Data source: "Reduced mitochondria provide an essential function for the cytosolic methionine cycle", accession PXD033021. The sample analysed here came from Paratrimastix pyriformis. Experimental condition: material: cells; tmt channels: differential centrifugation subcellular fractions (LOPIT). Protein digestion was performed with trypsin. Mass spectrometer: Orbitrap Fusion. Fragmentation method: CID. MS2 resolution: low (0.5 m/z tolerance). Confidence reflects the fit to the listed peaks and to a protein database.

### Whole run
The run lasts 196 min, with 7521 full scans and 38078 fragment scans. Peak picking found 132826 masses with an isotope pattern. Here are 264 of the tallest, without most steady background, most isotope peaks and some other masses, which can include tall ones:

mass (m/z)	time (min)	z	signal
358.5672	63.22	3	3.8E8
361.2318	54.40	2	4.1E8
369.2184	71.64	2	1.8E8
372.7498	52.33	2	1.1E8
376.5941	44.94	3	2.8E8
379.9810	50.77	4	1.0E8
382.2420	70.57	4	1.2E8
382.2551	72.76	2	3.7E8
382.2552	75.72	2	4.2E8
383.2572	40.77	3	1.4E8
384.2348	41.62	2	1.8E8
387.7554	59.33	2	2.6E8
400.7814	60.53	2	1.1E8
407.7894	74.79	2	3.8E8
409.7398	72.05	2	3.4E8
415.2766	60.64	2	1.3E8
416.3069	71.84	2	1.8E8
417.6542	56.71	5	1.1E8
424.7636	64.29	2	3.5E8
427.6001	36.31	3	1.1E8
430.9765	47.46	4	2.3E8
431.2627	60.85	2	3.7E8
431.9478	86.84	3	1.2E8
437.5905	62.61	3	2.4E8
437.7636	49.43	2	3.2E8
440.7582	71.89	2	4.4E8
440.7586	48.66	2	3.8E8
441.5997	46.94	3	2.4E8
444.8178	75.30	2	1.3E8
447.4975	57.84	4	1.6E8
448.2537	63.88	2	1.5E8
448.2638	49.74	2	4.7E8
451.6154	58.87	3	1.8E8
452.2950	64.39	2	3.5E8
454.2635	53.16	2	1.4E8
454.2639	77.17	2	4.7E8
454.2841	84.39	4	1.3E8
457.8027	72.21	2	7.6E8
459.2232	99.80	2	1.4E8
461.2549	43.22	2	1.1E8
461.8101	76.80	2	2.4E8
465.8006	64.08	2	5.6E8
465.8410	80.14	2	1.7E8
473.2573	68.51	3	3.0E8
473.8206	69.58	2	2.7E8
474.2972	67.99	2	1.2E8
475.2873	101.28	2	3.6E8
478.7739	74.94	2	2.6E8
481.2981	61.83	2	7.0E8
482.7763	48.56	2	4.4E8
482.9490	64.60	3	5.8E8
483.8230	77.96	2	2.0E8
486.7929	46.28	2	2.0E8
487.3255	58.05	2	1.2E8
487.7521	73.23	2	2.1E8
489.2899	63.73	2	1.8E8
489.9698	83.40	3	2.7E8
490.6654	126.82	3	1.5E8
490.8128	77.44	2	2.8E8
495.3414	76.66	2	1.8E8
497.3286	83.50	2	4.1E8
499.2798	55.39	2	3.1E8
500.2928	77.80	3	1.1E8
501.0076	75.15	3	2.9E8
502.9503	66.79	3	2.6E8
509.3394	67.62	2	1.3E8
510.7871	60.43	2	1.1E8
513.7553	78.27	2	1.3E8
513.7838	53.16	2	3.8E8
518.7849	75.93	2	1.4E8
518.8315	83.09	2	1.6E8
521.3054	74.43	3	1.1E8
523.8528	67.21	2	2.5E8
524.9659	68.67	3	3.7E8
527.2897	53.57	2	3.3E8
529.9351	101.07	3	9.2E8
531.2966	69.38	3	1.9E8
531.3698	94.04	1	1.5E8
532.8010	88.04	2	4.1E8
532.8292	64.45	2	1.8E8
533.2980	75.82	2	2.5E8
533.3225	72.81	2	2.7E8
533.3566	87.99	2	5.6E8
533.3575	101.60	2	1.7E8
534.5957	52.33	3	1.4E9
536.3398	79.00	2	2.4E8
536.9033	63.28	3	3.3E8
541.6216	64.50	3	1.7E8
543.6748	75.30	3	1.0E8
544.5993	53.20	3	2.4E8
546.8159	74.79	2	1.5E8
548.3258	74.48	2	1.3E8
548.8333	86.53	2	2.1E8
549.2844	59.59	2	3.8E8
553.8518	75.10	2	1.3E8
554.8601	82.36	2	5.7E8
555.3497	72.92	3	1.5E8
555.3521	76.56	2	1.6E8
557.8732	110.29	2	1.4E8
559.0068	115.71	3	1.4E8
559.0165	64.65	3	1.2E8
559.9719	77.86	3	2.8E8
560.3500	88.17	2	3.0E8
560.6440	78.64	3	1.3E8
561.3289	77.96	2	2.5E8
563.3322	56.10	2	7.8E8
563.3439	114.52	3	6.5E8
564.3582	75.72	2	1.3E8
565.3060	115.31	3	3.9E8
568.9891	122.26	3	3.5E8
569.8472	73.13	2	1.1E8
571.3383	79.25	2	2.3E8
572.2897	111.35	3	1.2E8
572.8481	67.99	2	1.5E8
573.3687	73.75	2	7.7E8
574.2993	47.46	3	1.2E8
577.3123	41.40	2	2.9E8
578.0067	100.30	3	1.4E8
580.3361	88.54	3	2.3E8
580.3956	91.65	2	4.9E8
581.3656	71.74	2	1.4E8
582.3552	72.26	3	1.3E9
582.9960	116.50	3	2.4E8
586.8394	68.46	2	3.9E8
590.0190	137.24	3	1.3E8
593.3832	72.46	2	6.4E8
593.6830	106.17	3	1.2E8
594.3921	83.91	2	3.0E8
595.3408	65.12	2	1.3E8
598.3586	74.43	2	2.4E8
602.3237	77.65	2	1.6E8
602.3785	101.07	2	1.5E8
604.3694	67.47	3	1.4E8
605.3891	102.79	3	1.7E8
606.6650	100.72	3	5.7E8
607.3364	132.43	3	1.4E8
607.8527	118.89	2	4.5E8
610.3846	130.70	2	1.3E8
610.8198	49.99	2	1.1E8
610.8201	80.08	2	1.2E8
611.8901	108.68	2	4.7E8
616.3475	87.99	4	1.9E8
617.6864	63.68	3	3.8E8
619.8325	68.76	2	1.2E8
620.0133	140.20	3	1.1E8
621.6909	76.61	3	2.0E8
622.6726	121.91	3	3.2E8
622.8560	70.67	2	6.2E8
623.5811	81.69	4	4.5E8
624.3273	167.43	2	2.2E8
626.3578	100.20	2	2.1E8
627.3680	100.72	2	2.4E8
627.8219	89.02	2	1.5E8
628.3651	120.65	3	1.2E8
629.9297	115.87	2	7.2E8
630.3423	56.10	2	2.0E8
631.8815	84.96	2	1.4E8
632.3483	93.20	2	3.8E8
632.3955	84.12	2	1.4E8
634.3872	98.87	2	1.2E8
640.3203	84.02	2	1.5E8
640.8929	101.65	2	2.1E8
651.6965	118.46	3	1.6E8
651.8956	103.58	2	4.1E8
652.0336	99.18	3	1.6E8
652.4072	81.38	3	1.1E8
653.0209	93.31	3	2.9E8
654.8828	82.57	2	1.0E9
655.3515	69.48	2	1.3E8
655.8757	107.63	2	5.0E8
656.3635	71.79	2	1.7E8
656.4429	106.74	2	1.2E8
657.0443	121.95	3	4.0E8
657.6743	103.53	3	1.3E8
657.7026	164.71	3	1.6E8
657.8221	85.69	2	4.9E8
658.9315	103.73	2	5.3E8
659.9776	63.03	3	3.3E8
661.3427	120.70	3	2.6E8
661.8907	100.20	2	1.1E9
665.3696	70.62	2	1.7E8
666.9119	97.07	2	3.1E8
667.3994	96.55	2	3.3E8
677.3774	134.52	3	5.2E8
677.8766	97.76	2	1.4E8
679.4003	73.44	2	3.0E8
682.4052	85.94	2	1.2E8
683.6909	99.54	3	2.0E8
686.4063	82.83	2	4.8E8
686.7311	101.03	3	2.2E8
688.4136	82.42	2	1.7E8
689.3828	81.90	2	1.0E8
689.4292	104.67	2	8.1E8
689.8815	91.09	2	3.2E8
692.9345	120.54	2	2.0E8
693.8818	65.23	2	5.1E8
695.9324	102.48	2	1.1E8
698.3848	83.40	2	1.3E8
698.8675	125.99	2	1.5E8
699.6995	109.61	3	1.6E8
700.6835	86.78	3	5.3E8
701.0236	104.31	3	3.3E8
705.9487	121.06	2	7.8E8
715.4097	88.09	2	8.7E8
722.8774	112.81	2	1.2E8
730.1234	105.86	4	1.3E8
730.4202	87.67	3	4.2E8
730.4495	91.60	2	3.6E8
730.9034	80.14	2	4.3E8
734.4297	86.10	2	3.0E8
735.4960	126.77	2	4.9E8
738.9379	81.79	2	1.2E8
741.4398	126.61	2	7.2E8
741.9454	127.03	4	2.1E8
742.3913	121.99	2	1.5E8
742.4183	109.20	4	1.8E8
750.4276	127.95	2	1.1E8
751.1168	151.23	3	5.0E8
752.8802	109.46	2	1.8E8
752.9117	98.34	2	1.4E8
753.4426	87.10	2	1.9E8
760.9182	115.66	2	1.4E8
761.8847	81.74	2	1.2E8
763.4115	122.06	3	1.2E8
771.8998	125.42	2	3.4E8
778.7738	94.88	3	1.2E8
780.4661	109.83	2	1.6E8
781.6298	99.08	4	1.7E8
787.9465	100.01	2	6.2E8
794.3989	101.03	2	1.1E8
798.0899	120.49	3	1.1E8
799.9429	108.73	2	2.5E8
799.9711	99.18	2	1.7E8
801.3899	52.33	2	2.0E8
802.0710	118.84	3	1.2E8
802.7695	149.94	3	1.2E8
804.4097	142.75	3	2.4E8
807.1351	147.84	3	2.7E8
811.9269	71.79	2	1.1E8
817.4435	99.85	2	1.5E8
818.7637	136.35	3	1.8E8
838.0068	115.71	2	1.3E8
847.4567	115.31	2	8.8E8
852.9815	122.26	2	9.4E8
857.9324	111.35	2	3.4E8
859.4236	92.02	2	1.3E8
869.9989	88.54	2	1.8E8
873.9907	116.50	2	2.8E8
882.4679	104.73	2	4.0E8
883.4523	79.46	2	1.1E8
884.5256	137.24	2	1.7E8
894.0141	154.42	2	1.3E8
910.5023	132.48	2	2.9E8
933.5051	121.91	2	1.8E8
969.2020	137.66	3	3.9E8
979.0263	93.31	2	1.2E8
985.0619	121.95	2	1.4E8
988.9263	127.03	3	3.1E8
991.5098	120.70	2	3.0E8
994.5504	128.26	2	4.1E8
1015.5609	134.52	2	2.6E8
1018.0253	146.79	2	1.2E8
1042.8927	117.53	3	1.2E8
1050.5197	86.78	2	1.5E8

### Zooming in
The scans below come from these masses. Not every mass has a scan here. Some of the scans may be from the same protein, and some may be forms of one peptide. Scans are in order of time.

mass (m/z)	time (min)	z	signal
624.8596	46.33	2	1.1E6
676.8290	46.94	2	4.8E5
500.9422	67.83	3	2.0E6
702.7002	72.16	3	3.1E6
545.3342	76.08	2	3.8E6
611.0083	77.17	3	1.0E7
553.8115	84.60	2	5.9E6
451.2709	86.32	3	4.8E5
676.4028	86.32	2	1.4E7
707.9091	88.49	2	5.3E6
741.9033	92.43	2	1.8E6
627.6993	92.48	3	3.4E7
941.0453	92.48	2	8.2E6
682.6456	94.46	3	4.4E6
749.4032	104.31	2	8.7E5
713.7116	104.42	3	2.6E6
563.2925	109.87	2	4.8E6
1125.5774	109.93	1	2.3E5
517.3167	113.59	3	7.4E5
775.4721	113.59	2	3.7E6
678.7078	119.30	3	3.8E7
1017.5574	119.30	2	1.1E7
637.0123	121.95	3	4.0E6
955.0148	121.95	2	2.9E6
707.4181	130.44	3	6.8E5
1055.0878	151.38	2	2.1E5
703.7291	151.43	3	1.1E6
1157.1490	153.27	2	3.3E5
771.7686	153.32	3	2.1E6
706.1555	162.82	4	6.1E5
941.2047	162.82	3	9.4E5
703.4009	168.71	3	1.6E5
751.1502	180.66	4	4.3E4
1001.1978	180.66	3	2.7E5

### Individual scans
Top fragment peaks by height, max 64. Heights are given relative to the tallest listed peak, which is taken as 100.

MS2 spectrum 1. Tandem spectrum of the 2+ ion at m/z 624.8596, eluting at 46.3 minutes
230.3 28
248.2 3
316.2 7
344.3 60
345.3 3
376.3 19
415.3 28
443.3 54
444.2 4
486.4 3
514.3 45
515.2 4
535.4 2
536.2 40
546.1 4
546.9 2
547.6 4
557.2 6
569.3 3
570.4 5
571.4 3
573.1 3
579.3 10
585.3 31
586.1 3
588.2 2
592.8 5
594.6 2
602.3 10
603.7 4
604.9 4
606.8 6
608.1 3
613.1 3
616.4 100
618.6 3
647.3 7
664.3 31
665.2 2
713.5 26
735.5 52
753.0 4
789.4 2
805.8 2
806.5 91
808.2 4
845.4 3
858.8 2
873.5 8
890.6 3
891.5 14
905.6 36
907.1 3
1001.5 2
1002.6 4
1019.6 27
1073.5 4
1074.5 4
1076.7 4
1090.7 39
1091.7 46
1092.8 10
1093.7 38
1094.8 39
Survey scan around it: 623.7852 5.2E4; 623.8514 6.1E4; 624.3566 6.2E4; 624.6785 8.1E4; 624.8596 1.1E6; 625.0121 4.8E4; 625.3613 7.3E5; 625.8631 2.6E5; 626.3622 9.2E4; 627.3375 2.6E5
Putative peptide: [TMT6plex]-NVAAQC[Carbamidomethyl]K[TMT6plex], firm
Ion assignments: a1 316.2 | b1 344.3 | y1 376.3 | a2 415.3 | b2 443.3 | b2+i 444.2 | a3 486.4 | b3 514.3 | b3+i 515.2 | y2 536.2 | b4 585.3 | b4+i 586.1 | y3-NH3 647.3 | y3 664.3 | y3+i 665.2 | b5 713.5 | y4 735.5 | y5-NH3 789.4 | y5 806.5 | b6 873.5 | y6 905.6

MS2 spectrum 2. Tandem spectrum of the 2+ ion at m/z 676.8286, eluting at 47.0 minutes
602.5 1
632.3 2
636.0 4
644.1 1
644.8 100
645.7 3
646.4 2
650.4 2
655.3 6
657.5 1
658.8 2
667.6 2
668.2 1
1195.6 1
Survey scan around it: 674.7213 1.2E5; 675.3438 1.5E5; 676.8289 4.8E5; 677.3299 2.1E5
Putative peptide: [TMT6plex]-EC[Carbamidomethyl]LPSQM[Oxidation]SR, tentative
Ion assignments: b3 632.3

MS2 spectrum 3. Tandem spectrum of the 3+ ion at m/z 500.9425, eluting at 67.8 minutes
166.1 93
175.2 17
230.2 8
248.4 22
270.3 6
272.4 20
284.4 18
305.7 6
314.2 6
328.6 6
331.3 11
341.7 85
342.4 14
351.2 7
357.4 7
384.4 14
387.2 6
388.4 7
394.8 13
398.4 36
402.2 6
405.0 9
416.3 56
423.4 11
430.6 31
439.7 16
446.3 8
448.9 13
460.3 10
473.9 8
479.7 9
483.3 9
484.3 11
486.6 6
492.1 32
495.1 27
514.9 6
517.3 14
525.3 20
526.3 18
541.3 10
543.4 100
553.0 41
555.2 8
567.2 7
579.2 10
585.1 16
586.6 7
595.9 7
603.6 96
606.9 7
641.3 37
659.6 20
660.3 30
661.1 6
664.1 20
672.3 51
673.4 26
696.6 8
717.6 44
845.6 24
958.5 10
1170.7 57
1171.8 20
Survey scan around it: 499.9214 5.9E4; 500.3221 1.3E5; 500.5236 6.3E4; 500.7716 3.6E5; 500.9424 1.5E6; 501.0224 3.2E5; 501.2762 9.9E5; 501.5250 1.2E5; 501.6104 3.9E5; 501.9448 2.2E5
Putative peptide: [TMT6plex]-GEPQFGLPDRR, firm
Ion assignments: y2(2+) 166.1 | y1 175.2 | y4(2+) 272.4 | y2-NH3 314.2 | y2 331.3 | y6(2+) 357.4 | a2 388.4 | b5(2+) 394.8 | b2 416.3 | b6(2+) 423.4 | y7(2+) 430.6 | y3 446.3 | y4-H2O 525.3 | y4 543.4 | b4 641.3 | b10(2+) 664.1 | b6 845.6 | b7 958.5 | b9 1170.7 | b9+i 1171.8

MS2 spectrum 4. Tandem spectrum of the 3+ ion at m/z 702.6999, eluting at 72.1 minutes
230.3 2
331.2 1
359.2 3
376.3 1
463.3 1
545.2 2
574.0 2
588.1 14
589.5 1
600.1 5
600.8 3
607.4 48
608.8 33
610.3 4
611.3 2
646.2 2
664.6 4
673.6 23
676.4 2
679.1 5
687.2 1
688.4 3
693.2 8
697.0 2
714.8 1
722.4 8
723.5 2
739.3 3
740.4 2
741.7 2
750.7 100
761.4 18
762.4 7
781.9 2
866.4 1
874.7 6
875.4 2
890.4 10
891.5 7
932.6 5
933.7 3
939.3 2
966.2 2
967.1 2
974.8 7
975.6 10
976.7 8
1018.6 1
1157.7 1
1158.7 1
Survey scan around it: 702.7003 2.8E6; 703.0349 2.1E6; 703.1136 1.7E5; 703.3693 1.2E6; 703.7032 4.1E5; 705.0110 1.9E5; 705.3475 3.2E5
Putative peptide: [TMT6plex]-EWTDEQRPIN[Deamidated]GSSK[TMT6plex], firm
Ion assignments: b1 359.2 | y1 376.3 | b7(2+) 588.1 | y4 607.4 | y9(2+) 608.8 | b3 646.2 | y10(2+) 673.6 | b9(2+) 693.2 | y5 722.4 | y5+i 723.5 | b10(2+) 750.7 | b4 761.4 | b4+i 762.4 | y13(2+) 874.7 | b5 890.4 | b5+i 891.5 | y7 932.6 | y7+i 933.7

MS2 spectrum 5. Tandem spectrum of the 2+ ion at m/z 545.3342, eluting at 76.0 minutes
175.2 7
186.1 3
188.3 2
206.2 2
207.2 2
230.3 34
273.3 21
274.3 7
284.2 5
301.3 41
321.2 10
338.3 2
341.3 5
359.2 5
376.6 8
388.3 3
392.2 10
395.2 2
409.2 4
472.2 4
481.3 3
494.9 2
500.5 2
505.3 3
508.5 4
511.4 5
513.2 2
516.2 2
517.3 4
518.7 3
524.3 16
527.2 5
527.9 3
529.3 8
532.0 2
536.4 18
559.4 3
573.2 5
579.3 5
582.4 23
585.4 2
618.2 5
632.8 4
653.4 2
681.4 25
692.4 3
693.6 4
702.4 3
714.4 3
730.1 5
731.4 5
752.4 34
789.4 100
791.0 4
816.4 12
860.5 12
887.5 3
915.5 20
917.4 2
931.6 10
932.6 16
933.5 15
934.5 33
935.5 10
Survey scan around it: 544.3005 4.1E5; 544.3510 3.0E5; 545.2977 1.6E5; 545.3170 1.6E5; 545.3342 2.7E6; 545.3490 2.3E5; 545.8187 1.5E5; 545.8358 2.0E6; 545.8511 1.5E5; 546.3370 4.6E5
Putative peptide: [TMT6plex]-APIAVAYR, firm
Ion assignments: y1 175.2 | a1 273.3 | b1 301.3 | y2-NH3 321.2 | y2 338.3 | y3-NH3 392.2 | y7(2+) 395.2 | y3 409.2 | b3 511.4 | p-H2O(2+) 536.4 | y5 579.3 | b4 582.4 | b5 681.4 | y6 692.4 | b6 752.4 | y7 789.4 | a7 887.5 | b7 915.5

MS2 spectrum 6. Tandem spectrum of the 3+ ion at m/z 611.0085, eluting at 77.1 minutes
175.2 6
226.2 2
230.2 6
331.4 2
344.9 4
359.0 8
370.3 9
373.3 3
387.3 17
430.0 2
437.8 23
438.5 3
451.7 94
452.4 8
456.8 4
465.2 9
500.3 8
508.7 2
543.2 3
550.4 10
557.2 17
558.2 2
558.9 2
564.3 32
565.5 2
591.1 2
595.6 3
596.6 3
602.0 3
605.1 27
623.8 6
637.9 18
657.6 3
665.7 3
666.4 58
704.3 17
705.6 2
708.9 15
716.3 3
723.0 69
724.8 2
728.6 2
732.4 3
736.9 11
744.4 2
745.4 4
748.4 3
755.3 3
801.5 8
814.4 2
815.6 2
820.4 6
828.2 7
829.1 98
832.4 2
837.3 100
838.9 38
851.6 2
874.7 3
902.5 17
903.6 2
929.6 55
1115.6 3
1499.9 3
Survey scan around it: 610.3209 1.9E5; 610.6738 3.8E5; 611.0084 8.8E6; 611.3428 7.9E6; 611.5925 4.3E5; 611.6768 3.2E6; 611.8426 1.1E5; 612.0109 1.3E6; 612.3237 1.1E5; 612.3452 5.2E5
Putative peptide: [TMT6plex]-EK[TMT6plex]GEPQFGLPDR, firm
Ion assignments: y1 175.2 | b2(2+) or b1 359.0 | y3-NH3 370.3 | y3 387.3 | b4(2+) 451.7 | y8(2+) 465.2 | y4 500.3 | y5 557.2 | y5+i 558.2 | b6(2+) 564.3 | p-H2O(3+) 605.1 | b7(2+) 637.9 | b8(2+) 666.4 | y6 704.3 | b2 716.3 | b9(2+) 723.0 | y11(2+) 736.9 | a3 745.4 | b11(2+) 829.1 | y7 832.4 | b4 902.5 | b4+i 903.6 | y8 929.6 | y10 1115.6

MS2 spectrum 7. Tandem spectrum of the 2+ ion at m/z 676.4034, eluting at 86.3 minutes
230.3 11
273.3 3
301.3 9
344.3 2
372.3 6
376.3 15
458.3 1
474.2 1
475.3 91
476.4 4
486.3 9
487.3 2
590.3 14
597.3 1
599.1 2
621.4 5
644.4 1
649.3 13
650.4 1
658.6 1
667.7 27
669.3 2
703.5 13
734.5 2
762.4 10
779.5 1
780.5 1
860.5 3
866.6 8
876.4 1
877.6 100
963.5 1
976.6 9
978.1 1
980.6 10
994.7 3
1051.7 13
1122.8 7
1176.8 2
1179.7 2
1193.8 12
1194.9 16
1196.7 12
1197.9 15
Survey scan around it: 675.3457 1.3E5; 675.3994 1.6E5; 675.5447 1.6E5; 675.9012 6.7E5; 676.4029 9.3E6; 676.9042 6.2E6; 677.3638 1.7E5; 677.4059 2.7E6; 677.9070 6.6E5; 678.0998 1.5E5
Putative peptide: [TMT6plex]-AANYLDVK[TMT6plex], firm
Ion assignments: a1 273.3 | b1 301.3 | a2 344.3 | b2 372.3 | y1 376.3 | y2 475.3 | y2+i 476.4 | b3 486.3 | b3+i 487.3 | y3 590.3 | a4 621.4 | b4 649.3 | b4+i 650.4 | p-H2O(2+) 667.7 | y4 703.5 | b5 762.4 | b6-NH3 860.5 | y5 866.6 | b6 877.6 | b7 976.6 | y6 980.6 | y7 1051.7

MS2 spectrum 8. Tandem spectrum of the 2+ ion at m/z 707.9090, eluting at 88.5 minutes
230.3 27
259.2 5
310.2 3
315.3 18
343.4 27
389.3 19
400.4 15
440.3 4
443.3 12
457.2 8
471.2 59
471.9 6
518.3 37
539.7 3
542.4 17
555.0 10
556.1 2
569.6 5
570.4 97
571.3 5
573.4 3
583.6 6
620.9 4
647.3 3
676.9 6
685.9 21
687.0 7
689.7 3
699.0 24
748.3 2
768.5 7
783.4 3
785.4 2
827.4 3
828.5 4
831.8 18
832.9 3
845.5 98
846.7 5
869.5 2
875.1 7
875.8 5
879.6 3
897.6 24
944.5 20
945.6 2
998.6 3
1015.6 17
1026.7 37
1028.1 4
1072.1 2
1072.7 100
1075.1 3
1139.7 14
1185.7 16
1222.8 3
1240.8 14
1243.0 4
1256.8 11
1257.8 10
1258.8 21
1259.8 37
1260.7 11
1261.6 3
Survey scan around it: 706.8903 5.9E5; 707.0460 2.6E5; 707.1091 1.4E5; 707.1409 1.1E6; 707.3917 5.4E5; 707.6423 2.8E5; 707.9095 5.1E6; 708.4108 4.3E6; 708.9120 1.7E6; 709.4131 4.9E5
Putative peptide: [TMT6plex]-IGAVPTEEITR, firm
Ion assignments: y2-NH3 259.2 | a1 315.3 | b1 343.4 | y3 389.3 | b2 400.4 | a3 443.3 | b3 471.2 | y4 518.3 | a4 542.4 | b4 570.4 | b4+i 571.3 | y5 647.3 | p-H2O(2+) 699.0 | y6 748.3 | b6 768.5 | y7-H2O 827.4 | y7-NH3 828.5 | y7 845.5 | a7 869.5 | b7-H2O 879.6 | b7 897.6 | y8 944.5 | y8+i 945.6 | y9 1015.6 | b8 1026.7 | y10 1072.7 | b9 1139.7 | b10-H2O 1222.8 | b10 1240.8

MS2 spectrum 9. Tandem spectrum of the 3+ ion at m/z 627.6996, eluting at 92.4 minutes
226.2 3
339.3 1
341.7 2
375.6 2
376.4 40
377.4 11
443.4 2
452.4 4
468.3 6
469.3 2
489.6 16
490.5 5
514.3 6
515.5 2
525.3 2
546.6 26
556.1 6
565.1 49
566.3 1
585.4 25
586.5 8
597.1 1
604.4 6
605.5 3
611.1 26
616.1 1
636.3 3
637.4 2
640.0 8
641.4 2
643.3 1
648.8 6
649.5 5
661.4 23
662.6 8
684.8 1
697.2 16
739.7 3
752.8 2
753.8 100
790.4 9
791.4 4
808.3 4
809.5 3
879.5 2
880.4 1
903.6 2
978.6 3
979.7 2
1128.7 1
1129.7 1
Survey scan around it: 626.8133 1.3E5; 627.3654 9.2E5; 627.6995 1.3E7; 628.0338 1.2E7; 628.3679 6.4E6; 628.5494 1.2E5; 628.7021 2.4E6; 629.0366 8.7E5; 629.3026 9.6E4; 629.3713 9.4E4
Putative peptide: [TMT6plex]-AAAAAPAPQLEGDIK[TMT6plex], firm
Ion assignments: y1 376.4 | y6(2+) 452.4 | y2 489.6 | y2+i 490.5 | b4 514.3 | b4+i 515.5 | b10(2+) 546.6 | y8(2+) 565.1 | b5 585.4 | b5+i 586.5 | y3 604.4 | y3+i 605.5 | b11(2+) 611.1 | y10(2+) 648.8 | y4 661.4 | y4+i 662.6 | b13(2+) 697.2 | b14(2+) 753.8 | y5 790.4 | y5+i 791.4 | y6 903.6 | b9 978.6 | b9+i 979.7 | y8 1128.7

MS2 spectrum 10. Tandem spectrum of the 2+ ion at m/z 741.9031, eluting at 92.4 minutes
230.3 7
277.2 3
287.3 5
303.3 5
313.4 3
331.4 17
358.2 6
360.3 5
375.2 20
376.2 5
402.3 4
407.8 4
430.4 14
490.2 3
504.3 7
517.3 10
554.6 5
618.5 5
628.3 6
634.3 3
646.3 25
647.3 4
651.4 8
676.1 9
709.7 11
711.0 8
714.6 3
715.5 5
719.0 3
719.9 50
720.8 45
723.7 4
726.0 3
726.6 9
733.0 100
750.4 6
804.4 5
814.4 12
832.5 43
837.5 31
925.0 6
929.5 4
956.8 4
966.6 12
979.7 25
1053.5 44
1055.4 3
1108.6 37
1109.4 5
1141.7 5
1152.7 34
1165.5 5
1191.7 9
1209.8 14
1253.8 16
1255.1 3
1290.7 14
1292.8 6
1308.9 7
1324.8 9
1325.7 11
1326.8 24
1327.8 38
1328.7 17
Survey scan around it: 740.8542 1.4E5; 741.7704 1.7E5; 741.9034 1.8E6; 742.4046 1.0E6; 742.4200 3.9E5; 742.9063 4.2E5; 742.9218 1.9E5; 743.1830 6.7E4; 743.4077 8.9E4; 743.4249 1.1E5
Putative peptide: [TMT6plex]-TVSESVFETVR, firm
Ion assignments: a1 303.3 | b1 331.4 | y3-NH3 358.2 | y3 375.2 | y3+i 376.2 | a2 402.3 | b2 430.4 | y4 504.3 | b3 517.3 | a4 618.5 | b4-H2O 628.3 | y5-NH3 634.3 | b4 646.3 | b4+i 647.3 | y5 651.4 | b5-H2O 715.5 | p-H2O(2+) 733.0 | y6 750.4 | b6-H2O 814.4 | b6 832.5 | y7 837.5 | y8 966.6 | b7 979.7 | y9 1053.5 | b8 1108.6 | b8+i 1109.4 | y10 1152.7 | b9-H2O 1191.7 | b9 1209.8 | b10-H2O 1290.7 | b10 1308.9

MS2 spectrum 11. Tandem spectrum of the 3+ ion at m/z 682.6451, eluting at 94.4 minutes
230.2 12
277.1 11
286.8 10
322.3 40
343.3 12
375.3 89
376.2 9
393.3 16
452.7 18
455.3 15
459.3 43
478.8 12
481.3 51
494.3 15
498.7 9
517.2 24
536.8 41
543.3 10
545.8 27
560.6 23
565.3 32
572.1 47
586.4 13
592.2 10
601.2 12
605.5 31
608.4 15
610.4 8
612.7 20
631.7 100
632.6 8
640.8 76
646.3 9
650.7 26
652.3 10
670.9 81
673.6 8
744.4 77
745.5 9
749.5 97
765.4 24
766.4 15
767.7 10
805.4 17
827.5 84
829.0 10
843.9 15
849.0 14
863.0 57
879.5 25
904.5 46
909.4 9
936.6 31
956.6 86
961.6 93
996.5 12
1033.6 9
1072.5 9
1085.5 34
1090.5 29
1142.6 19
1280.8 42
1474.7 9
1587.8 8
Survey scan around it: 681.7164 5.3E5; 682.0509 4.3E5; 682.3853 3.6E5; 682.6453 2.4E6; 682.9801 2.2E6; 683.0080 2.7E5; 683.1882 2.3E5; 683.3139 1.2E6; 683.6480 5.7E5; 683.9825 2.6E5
Putative peptide: [TMT6plex]-YTADFEEGC[Carbamidomethyl]GDLHFR, firm
Ion assignments: y3(2+) 230.2 | y4(2+) 286.8 | y2 322.3 | b1 393.3 | y7(2+) 452.7 | y3 459.3 | y8(2+) 481.3 | b2 494.3 | b7(2+) 543.3 | y9(2+) 545.8 | b3 565.3 | b8(2+) or y4 572.1 | y10(2+) 610.4 | y6 744.4 | y6+i 745.5 | b5 or y14(2+) 827.5 | b13(2+) 863.0 | y7 904.5 | b14(2+) 936.6 | b6 956.6 | y8 961.6 | y9-H2O 1072.5 | b7 1085.5 | y9 1090.5 | b8 1142.6 | b11 1474.7 | b12 1587.8

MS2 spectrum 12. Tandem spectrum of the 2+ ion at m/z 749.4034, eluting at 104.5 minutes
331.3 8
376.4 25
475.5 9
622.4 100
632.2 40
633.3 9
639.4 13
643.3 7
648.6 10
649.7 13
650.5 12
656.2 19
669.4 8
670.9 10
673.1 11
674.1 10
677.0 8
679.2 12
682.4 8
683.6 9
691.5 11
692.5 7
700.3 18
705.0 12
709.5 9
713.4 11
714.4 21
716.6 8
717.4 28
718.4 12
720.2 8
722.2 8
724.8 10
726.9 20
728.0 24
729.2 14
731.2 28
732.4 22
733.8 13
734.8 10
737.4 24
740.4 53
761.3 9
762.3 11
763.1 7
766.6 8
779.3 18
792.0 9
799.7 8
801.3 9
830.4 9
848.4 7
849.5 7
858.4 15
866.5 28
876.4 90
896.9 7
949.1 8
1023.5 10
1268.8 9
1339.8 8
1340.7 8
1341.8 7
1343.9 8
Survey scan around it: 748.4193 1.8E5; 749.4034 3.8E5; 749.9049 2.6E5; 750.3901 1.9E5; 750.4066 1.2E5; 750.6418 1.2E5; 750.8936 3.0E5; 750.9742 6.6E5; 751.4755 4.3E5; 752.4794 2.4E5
Putative peptide: [TMT6plex]-TWDEN[Deamidated]FVK[TMT6plex], firm
Ion assignments: b1 331.3 | y1 376.4 | y2 475.5 | y3 622.4 | b3 632.2 | b3+i 633.3 | y4 737.4 | p-H2O(2+) 740.4 | b4 761.3 | y5-NH3 849.5 | b5-H2O 858.4 | y5 866.5 | b5 876.4 | b6 1023.5

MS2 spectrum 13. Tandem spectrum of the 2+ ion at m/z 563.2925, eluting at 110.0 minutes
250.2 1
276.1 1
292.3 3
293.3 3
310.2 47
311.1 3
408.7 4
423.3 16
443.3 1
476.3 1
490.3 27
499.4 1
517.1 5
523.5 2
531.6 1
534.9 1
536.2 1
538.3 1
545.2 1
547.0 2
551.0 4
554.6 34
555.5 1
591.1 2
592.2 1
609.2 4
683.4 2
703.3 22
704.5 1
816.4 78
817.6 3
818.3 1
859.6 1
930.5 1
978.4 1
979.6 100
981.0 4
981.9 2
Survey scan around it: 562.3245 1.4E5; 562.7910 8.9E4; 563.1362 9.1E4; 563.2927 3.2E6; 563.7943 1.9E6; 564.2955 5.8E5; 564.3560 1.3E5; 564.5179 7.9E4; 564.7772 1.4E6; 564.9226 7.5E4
Putative peptide: [TMT6plex]-ESAWLYQ, good
Ion assignments: y2-H2O 292.3 | y2 310.2 | y3 423.3 | b3 517.1 | p-H2O(2+) 554.6 | y4 609.2 | b4 703.3 | b5 816.4 | b5+i 817.6 | b6 979.6

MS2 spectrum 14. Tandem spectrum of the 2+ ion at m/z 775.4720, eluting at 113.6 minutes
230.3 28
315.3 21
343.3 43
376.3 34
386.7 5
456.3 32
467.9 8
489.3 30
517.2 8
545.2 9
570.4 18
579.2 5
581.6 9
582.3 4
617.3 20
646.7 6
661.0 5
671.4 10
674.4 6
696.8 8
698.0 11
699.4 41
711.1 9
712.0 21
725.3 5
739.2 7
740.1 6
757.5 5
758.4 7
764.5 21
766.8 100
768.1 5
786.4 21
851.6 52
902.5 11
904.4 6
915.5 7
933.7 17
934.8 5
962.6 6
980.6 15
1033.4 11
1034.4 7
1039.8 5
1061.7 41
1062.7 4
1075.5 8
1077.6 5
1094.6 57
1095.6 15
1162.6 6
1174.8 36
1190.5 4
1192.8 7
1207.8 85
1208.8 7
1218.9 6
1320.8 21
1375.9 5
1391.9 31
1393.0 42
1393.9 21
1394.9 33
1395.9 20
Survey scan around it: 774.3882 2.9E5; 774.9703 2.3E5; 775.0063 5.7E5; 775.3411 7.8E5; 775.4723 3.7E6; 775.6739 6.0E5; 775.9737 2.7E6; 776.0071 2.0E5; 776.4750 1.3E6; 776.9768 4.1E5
Putative peptide: [TMT6plex]-IINESFQLK[TMT6plex], firm
Ion assignments: a1 315.3 | b1 343.3 | y1 376.3 | b2 456.3 | y2 489.3 | b3 570.4 | y3 617.3 | b4 699.4 | y4 764.5 | p-H2O(2+) 766.8 | b5 786.4 | y5 851.6 | b6-H2O 915.5 | b6 933.7 | b6+i 934.8 | y6-H2O 962.6 | y6 980.6 | b7 1061.7 | b7+i 1062.7 | y7-NH3 1077.6 | y7 1094.6 | y7+i 1095.6 | b8 1174.8 | y8 1207.8 | y8+i 1208.8

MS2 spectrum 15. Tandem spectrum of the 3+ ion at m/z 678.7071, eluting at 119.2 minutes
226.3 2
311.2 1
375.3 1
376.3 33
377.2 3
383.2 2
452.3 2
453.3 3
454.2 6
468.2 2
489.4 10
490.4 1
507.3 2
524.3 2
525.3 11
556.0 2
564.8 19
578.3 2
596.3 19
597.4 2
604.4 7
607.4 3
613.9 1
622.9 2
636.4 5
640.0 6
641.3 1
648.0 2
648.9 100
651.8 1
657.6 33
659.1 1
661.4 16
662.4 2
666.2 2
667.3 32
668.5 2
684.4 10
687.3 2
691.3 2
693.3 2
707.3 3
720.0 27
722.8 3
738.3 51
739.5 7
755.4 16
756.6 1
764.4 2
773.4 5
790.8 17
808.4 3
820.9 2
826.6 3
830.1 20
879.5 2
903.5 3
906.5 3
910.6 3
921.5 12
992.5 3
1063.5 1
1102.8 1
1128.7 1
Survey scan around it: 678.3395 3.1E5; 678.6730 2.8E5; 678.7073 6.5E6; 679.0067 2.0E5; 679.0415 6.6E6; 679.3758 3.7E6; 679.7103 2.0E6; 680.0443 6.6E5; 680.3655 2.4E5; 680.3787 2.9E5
Relative to scan 9, this peptide measures about 153.02 Da heavier. Recurring here: that scan's y1, y2, y3, y4, y6, y8(2+) and y10(2+). Moved by the same mass, divided by the ion's charge: that scan's b4 to 667.3 (b8 here), b5 to 738.3 (b9 here), b11(2+) to 687.3 (b15(2+) here), b14(2+) to 830.1 (b18(2+) here).
Putative peptide: [Acetyl]-ATPAAAAAAPAPQLEGDIK[TMT6plex], firm
Ion assignments: y1 376.3 | y1+i 377.2 | b4 383.2 | b5 454.2 | y2 489.4 | y2+i 490.4 | b6 525.3 | y8(2+) 564.8 | b7 596.3 | b7+i 597.4 | y3 604.4 | y10-H2O(2+) 640.0 | y10(2+) 648.9 | y4 661.4 | y4+i 662.4 | b8 667.3 | y11(2+) 684.4 | b15(2+) 687.3 | y12(2+) 720.0 | b9 738.3 | b9+i 739.5 | y13(2+) 755.4 | b17-H2O(2+) 764.4 | y14(2+) 790.8 | y15(2+) 826.6 | b18(2+) 830.1 | y6 903.5 | b11 906.5 | y17(2+) 910.6

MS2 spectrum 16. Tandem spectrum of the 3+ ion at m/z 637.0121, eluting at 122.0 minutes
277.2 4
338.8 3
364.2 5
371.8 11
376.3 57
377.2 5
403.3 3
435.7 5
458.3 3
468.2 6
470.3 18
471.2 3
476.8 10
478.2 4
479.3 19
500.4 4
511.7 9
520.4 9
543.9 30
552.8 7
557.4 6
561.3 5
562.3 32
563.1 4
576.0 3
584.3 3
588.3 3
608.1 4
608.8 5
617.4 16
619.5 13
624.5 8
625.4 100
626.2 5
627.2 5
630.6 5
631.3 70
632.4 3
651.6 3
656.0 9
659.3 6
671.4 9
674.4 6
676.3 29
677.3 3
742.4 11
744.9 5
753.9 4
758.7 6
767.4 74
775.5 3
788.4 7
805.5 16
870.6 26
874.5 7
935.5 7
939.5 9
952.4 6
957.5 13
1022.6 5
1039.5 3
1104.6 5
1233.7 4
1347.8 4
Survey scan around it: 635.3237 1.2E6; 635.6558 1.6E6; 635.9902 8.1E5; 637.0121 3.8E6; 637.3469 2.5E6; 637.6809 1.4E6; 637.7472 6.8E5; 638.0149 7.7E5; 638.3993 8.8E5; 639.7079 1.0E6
Putative peptide: [TMT6plex]-IDVNAQSFENWK[TMT6plex], firm
Ion assignments: y3(2+) 338.8 | b5(2+) 371.8 | y1 376.3 | y1+i 377.2 | y4(2+) 403.3 | b6(2+) 435.7 | b2 458.3 | b7-H2O(2+) 470.3 | y5(2+) 476.8 | b7(2+) 479.3 | y6-NH3(2+) or y6-H2O(2+) 511.7 | y6(2+) 520.4 | b8-H2O(2+) 543.9 | b3 557.4 | y2 562.3 | y7(2+) 584.3 | b9(2+) 617.4 | p-H2O(3+) 631.3 | b4 671.4 | b10(2+) 674.4 | y3 676.3 | y3+i 677.3 | b5 742.4 | b11(2+) 767.4 | y4-NH3 788.4 | y4 805.5 | b6 870.6 | y5-NH3 935.5 | b7-H2O 939.5 | y5 952.4 | b7 957.5 | y6 1039.5 | b8 1104.6 | b9 1233.7

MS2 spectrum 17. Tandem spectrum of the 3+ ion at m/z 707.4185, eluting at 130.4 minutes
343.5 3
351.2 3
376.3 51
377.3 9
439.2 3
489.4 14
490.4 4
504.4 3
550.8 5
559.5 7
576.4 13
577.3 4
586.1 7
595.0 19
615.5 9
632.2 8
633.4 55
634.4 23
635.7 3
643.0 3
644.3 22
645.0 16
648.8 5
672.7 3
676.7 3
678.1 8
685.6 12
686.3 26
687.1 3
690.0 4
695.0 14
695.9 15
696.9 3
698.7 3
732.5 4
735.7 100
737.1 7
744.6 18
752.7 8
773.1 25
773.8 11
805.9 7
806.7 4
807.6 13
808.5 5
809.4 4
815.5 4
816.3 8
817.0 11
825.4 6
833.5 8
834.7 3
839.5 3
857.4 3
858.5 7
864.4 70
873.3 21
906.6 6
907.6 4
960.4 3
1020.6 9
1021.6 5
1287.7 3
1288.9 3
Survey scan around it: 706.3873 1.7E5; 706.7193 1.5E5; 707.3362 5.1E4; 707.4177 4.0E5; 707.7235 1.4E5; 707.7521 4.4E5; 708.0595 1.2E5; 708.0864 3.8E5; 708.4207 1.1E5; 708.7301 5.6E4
Putative peptide: [TMT6plex]-TFTVEVNPAVTVGSLK[TMT6plex], firm
Ion assignments: y1 376.3 | y1+i 377.3 | y2 489.4 | y2+i 490.4 | y3 576.4 | y3+i 577.3 | b9(2+) 595.0 | y4-H2O 615.5 | y4 633.4 | y4+i 634.4 | b10(2+) 644.3 | b11-H2O(2+) or b11-NH3(2+) 686.3 | b11(2+) 695.0 | y5 732.5 | b12-H2O(2+) 735.7 | b12(2+) 744.6 | b13(2+) 773.1 | b14-H2O(2+) or b5 807.6 | y6-H2O 815.5 | y6 833.5 | y6+i 834.7 | b15-H2O(2+) 864.4 | b15(2+) 873.3 | b6 906.6 | b6+i 907.6 | b7 1020.6 | b7+i 1021.6 | b10 1287.7

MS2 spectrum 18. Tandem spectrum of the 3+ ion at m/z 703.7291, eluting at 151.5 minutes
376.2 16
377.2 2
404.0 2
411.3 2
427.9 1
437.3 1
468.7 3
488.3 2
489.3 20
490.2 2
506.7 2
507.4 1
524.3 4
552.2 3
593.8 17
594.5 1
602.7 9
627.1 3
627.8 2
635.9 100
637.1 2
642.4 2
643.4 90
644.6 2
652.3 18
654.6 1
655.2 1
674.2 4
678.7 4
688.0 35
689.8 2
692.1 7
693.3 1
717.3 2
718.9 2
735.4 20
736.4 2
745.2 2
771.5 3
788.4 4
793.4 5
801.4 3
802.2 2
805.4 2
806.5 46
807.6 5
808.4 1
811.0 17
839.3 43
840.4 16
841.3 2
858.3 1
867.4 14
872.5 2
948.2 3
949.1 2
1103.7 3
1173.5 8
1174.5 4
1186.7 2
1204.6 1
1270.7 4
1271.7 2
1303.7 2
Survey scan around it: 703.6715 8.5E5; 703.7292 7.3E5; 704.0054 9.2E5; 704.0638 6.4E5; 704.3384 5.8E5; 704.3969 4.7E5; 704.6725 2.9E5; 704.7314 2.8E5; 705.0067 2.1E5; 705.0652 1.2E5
Putative peptide: [TMT6plex]-SLLDLTC[Carbamidomethyl]ATVAN[Deamidated]MLK[TMT6plex], firm
Ion assignments: y1 376.2 | y1+i 377.2 | y2 489.3 | y2+i 490.2 | b9-H2O(2+) 593.8 | b9(2+) 602.7 | b10-H2O(2+) 643.4 | b10(2+) 652.3 | b11(2+) 688.0 | y4 735.4 | y4+i 736.4 | b5 771.5 | y5-H2O 788.4 | y5 806.5 | y5+i 807.6 | b13(2+) 811.0 | b14(2+) 867.4 | b8 1103.7 | b9 1204.6 | b10 1303.7

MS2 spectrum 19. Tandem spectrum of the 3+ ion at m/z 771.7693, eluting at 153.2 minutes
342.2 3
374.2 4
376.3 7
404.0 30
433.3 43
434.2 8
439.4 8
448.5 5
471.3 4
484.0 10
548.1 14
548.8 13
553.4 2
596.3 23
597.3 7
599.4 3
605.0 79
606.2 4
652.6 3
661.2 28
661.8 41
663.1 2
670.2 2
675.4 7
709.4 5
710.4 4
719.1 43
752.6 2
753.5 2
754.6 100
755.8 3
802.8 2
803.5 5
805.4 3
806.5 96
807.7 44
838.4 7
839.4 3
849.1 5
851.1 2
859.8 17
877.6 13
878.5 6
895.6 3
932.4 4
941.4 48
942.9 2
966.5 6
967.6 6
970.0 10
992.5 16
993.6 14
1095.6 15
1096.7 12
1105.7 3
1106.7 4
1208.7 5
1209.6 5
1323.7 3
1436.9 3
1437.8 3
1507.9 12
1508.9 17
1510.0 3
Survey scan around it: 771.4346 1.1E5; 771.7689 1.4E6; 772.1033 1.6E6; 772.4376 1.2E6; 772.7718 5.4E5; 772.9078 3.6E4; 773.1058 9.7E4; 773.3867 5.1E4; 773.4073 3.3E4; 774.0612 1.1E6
Putative peptide: [TMT6plex]-FANLYGAEILDAPLYGK[TMT6plex], firm
Ion assignments: y1 376.3 | y5(2+) 404.0 | y2 433.3 | y2+i 434.2 | y6(2+) 439.4 | b7(2+) 484.0 | b8(2+) 548.1 | y8(2+) 553.4 | y3 596.3 | y3+i 597.3 | b9(2+) 605.0 | b10(2+) 661.8 | b4 675.4 | y4 709.4 | b11(2+) 719.1 | b12(2+) 754.6 | y5 806.5 | b5 838.4 | b5+i 839.4 | b14(2+) 859.8 | y6 877.6 | b15(2+) 941.4 | b7 966.5 | b16(2+) 970.0 | y7 992.5 | b8 1095.6 | b8+i 1096.7 | y8 1105.7 | b9 1208.7 | b9+i 1209.6 | b11 1436.9 | b11+i 1437.8 | b12 1507.9

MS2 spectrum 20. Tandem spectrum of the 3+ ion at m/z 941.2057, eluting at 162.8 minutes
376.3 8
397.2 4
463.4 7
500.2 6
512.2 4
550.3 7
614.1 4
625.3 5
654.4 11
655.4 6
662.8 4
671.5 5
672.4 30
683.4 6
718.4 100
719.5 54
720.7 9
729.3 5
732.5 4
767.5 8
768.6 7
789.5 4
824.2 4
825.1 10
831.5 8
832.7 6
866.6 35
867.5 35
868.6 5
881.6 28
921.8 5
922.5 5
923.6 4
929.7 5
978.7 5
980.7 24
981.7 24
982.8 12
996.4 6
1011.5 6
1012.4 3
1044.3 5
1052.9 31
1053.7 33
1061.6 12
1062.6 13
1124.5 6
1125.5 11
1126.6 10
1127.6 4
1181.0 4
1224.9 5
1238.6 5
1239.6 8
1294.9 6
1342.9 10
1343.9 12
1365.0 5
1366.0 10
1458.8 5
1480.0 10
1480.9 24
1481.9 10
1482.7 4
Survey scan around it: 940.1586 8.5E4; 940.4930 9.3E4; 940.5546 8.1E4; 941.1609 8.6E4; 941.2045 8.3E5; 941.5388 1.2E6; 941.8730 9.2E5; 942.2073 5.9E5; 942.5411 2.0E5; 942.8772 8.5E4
Putative peptide: [TMT6plex]-VLLVLVNPSEADPALDDLPASSK[TMT6plex], firm
Ion assignments: y1 376.3 | y2 463.4 | y3 550.3 | b4 654.4 | b4+i 655.4 | y5 718.4 | y5+i 719.5 | y12(2+) 729.3 | b5 767.5 | y6 831.5 | b6 866.6 | y16(2+) 921.8 | y17(2+) 978.7 | b7 980.7 | b17(2+) 996.4 | b18(2+) 1052.9 | y8 1061.6 | y20-H2O(2+) or y20-NH3(2+) 1125.5 | y11 1342.9 | b11 1365.0 | b12 1480.0

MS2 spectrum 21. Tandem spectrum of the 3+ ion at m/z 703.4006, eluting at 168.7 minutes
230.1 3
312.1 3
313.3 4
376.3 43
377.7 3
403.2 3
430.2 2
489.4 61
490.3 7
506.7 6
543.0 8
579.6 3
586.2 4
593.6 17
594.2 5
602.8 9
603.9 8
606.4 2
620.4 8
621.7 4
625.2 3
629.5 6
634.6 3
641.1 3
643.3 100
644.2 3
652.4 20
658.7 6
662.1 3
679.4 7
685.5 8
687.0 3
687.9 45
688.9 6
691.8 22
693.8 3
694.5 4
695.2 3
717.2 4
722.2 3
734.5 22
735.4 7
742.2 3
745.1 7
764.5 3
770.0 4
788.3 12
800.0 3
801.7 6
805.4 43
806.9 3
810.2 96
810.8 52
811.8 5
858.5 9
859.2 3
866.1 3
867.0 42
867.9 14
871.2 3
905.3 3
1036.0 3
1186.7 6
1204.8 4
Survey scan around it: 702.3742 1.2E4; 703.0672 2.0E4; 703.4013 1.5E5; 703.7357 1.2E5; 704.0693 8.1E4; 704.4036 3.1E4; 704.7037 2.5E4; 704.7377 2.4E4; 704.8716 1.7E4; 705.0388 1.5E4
Compared with scan 18, the neutral mass is about 0.99 Da lighter. The peaks in common include that scan's b9, b9(2+), b10(2+), b11(2+), b14(2+), y1 and y2.
Putative peptide: [TMT6plex]-SLLDLTC[Carbamidomethyl]ATVANMLK[TMT6plex], firm
Ion assignments: y1 376.3 | y5(2+) 403.2 | y2 489.4 | y2+i 490.3 | b9(2+) 602.8 | y3 620.4 | b10-H2O(2+) 643.3 | b10(2+) 652.4 | b11(2+) 687.9 | y4 734.5 | y4+i 735.4 | b12(2+) 745.1 | y5 805.4 | b13(2+) 810.2 | b14(2+) 867.0 | b9-H2O 1186.7 | b9 1204.8

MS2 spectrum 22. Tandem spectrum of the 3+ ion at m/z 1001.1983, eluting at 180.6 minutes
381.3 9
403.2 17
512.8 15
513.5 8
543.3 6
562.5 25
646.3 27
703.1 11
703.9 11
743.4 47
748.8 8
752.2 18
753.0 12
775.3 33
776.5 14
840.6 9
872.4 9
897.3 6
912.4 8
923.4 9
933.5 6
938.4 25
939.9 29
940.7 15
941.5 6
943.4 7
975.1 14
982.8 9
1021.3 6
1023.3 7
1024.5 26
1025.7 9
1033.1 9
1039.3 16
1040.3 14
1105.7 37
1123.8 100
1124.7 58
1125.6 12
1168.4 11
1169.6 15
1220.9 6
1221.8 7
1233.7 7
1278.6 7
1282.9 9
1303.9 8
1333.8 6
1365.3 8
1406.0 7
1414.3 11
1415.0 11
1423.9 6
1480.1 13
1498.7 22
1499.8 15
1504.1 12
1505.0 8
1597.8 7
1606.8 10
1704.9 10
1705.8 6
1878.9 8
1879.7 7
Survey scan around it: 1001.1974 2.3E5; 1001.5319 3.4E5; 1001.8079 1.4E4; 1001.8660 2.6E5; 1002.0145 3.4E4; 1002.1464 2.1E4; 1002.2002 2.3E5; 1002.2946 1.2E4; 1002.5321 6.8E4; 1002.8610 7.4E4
Putative peptide: [TMT6plex]-VVDTVPALVPALVGC[Carbamidomethyl]LETYEDQEVR, firm
Ion assignments: y3 403.2 | b8(2+) 512.8 | b3 543.3 | b9(2+) 562.5 | y5 646.3 | b12(2+) 703.1 | b5 743.4 | y6 775.3 | y6+i 776.5 | y7 938.4 | y16(2+) 939.9 | b8 1024.5 | b8+i 1025.7 | b18(2+) 1033.1 | y8 1039.3 | b9 1123.8 | b9+i 1124.7 | y9 1168.4 | b20-H2O(2+) 1169.6 | y23-H2O(2+) 1278.6 | b24(2+) 1414.3 | y12 1498.7 | y12+i 1499.8 | y13 1597.8 | y16 1878.9 | y16+i 1879.7

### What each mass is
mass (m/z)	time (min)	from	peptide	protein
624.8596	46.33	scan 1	[TMT6plex]-NVAAQC[Carbamidomethyl]K[TMT6plex]	WSKP1 protein (A0ABQ8UGE2)
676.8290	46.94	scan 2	[TMT6plex]-EC[Carbamidomethyl]LPSQM[Oxidation]SR (uncertain)	2-phosphoglycerate kinase (A0ABQ8UCX0), if the peptide is right
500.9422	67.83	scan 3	[TMT6plex]-GEPQFGLPDRR	Transmembrane protein (A0ABQ8US48)
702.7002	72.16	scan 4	[TMT6plex]-EWTDEQRPIN[Deamidated]GSSK[TMT6plex]	2-phosphoglycerate kinase (A0ABQ8UCX0)
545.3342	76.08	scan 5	[TMT6plex]-APIAVAYR	Uncharacterized protein (A0ABQ8UE69)
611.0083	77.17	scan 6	[TMT6plex]-EK[TMT6plex]GEPQFGLPDR	Transmembrane protein (A0ABQ8US48)
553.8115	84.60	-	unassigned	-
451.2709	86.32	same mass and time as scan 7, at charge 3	[TMT6plex]-AANYLDVK[TMT6plex]	WSKP1 protein (A0ABQ8UGE2)
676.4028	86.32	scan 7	[TMT6plex]-AANYLDVK[TMT6plex]	WSKP1 protein (A0ABQ8UGE2)
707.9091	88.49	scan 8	[TMT6plex]-IGAVPTEEITR	Uncharacterized protein (A0ABQ8UE69)
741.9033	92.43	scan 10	[TMT6plex]-TVSESVFETVR	Uncharacterized protein (A0ABQ8UE69)
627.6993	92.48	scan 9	[TMT6plex]-AAAAAPAPQLEGDIK[TMT6plex]	WSKP1 protein (A0ABQ8UGE2)
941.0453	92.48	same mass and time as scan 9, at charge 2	[TMT6plex]-AAAAAPAPQLEGDIK[TMT6plex]	WSKP1 protein (A0ABQ8UGE2)
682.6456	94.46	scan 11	[TMT6plex]-YTADFEEGC[Carbamidomethyl]GDLHFR	Uncharacterized protein (A0ABQ8UE69)
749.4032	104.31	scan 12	[TMT6plex]-TWDEN[Deamidated]FVK[TMT6plex]	WSKP1 protein (A0ABQ8UGE2)
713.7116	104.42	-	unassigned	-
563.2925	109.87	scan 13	[TMT6plex]-ESAWLYQ	WSKP1 protein (A0ABQ8UGE2)
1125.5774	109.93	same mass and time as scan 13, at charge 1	[TMT6plex]-ESAWLYQ	WSKP1 protein (A0ABQ8UGE2)
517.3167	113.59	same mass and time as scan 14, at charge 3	[TMT6plex]-IINESFQLK[TMT6plex]	2-phosphoglycerate kinase (A0ABQ8UCX0)
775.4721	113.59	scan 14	[TMT6plex]-IINESFQLK[TMT6plex]	2-phosphoglycerate kinase (A0ABQ8UCX0)
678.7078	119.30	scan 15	[Acetyl]-ATPAAAAAAPAPQLEGDIK[TMT6plex]	WSKP1 protein (A0ABQ8UGE2)
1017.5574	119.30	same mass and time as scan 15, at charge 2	[Acetyl]-ATPAAAAAAPAPQLEGDIK[TMT6plex]	WSKP1 protein (A0ABQ8UGE2)
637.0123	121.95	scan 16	[TMT6plex]-IDVNAQSFENWK[TMT6plex]	2-phosphoglycerate kinase (A0ABQ8UCX0)
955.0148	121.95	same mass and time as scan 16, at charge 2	[TMT6plex]-IDVNAQSFENWK[TMT6plex]	2-phosphoglycerate kinase (A0ABQ8UCX0)
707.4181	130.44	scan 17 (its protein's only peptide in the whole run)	[TMT6plex]-TFTVEVNPAVTVGSLK[TMT6plex]	Ubiquitin-like domain-containing protein (A0ABQ8U844) (rests on one peptide)
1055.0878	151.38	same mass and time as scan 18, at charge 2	[TMT6plex]-SLLDLTC[Carbamidomethyl]ATVAN[Deamidated]MLK[TMT6plex]	WSKP1 protein (A0ABQ8UGE2)
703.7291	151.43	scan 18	[TMT6plex]-SLLDLTC[Carbamidomethyl]ATVAN[Deamidated]MLK[TMT6plex]	WSKP1 protein (A0ABQ8UGE2)
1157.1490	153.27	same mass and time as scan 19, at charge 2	[TMT6plex]-FANLYGAEILDAPLYGK[TMT6plex]	Uncharacterized protein (A0ABQ8UE69)
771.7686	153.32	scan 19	[TMT6plex]-FANLYGAEILDAPLYGK[TMT6plex]	Uncharacterized protein (A0ABQ8UE69)
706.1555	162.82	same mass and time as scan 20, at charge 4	[TMT6plex]-VLLVLVNPSEADPALDDLPASSK[TMT6plex]	Uncharacterized protein (A0ABQ8UE69)
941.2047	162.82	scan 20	[TMT6plex]-VLLVLVNPSEADPALDDLPASSK[TMT6plex]	Uncharacterized protein (A0ABQ8UE69)
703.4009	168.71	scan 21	[TMT6plex]-SLLDLTC[Carbamidomethyl]ATVANMLK[TMT6plex]	WSKP1 protein (A0ABQ8UGE2)
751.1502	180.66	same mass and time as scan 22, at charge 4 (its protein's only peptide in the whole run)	[TMT6plex]-VVDTVPALVPALVGC[Carbamidomethyl]LETYEDQEVR	Uncharacterized protein (A0ABQ8UTG7) (rests on one peptide)
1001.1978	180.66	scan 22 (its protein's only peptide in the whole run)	[TMT6plex]-VVDTVPALVPALVGC[Carbamidomethyl]LETYEDQEVR	Uncharacterized protein (A0ABQ8UTG7) (rests on one peptide)

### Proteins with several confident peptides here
- Scans 1, 7, 9, 12, 13, 15, 18 and 21: 7 peptides of WSKP1 protein (PAPYR_6007, A0ABQ8UGE2). These scans cover residues 2-20, 34-40, 92-99, 111-133 and 161-167 of its 167 residues.
- Scans 3 and 6: 2 peptides of Transmembrane protein (PAPYR_2626, A0ABQ8US48). These scans cover residues 305-317 of its 374 residues.
- Scans 4, 14 and 16: 3 peptides of 2-phosphoglycerate kinase (PAPYR_7519, A0ABQ8UCX0). These scans cover residues 36-44, 141-152 and 206-219 of its 1113 residues. Scan 2 may belong here too.
- Scans 5, 8, 10, 11, 19 and 20: 6 peptides of Uncharacterized protein (PAPYR_8357, A0ABQ8UE69). These scans cover residues 19-35, 330-340, 402-409, 480-494, 512-522 and 565-587 of its 1000 residues.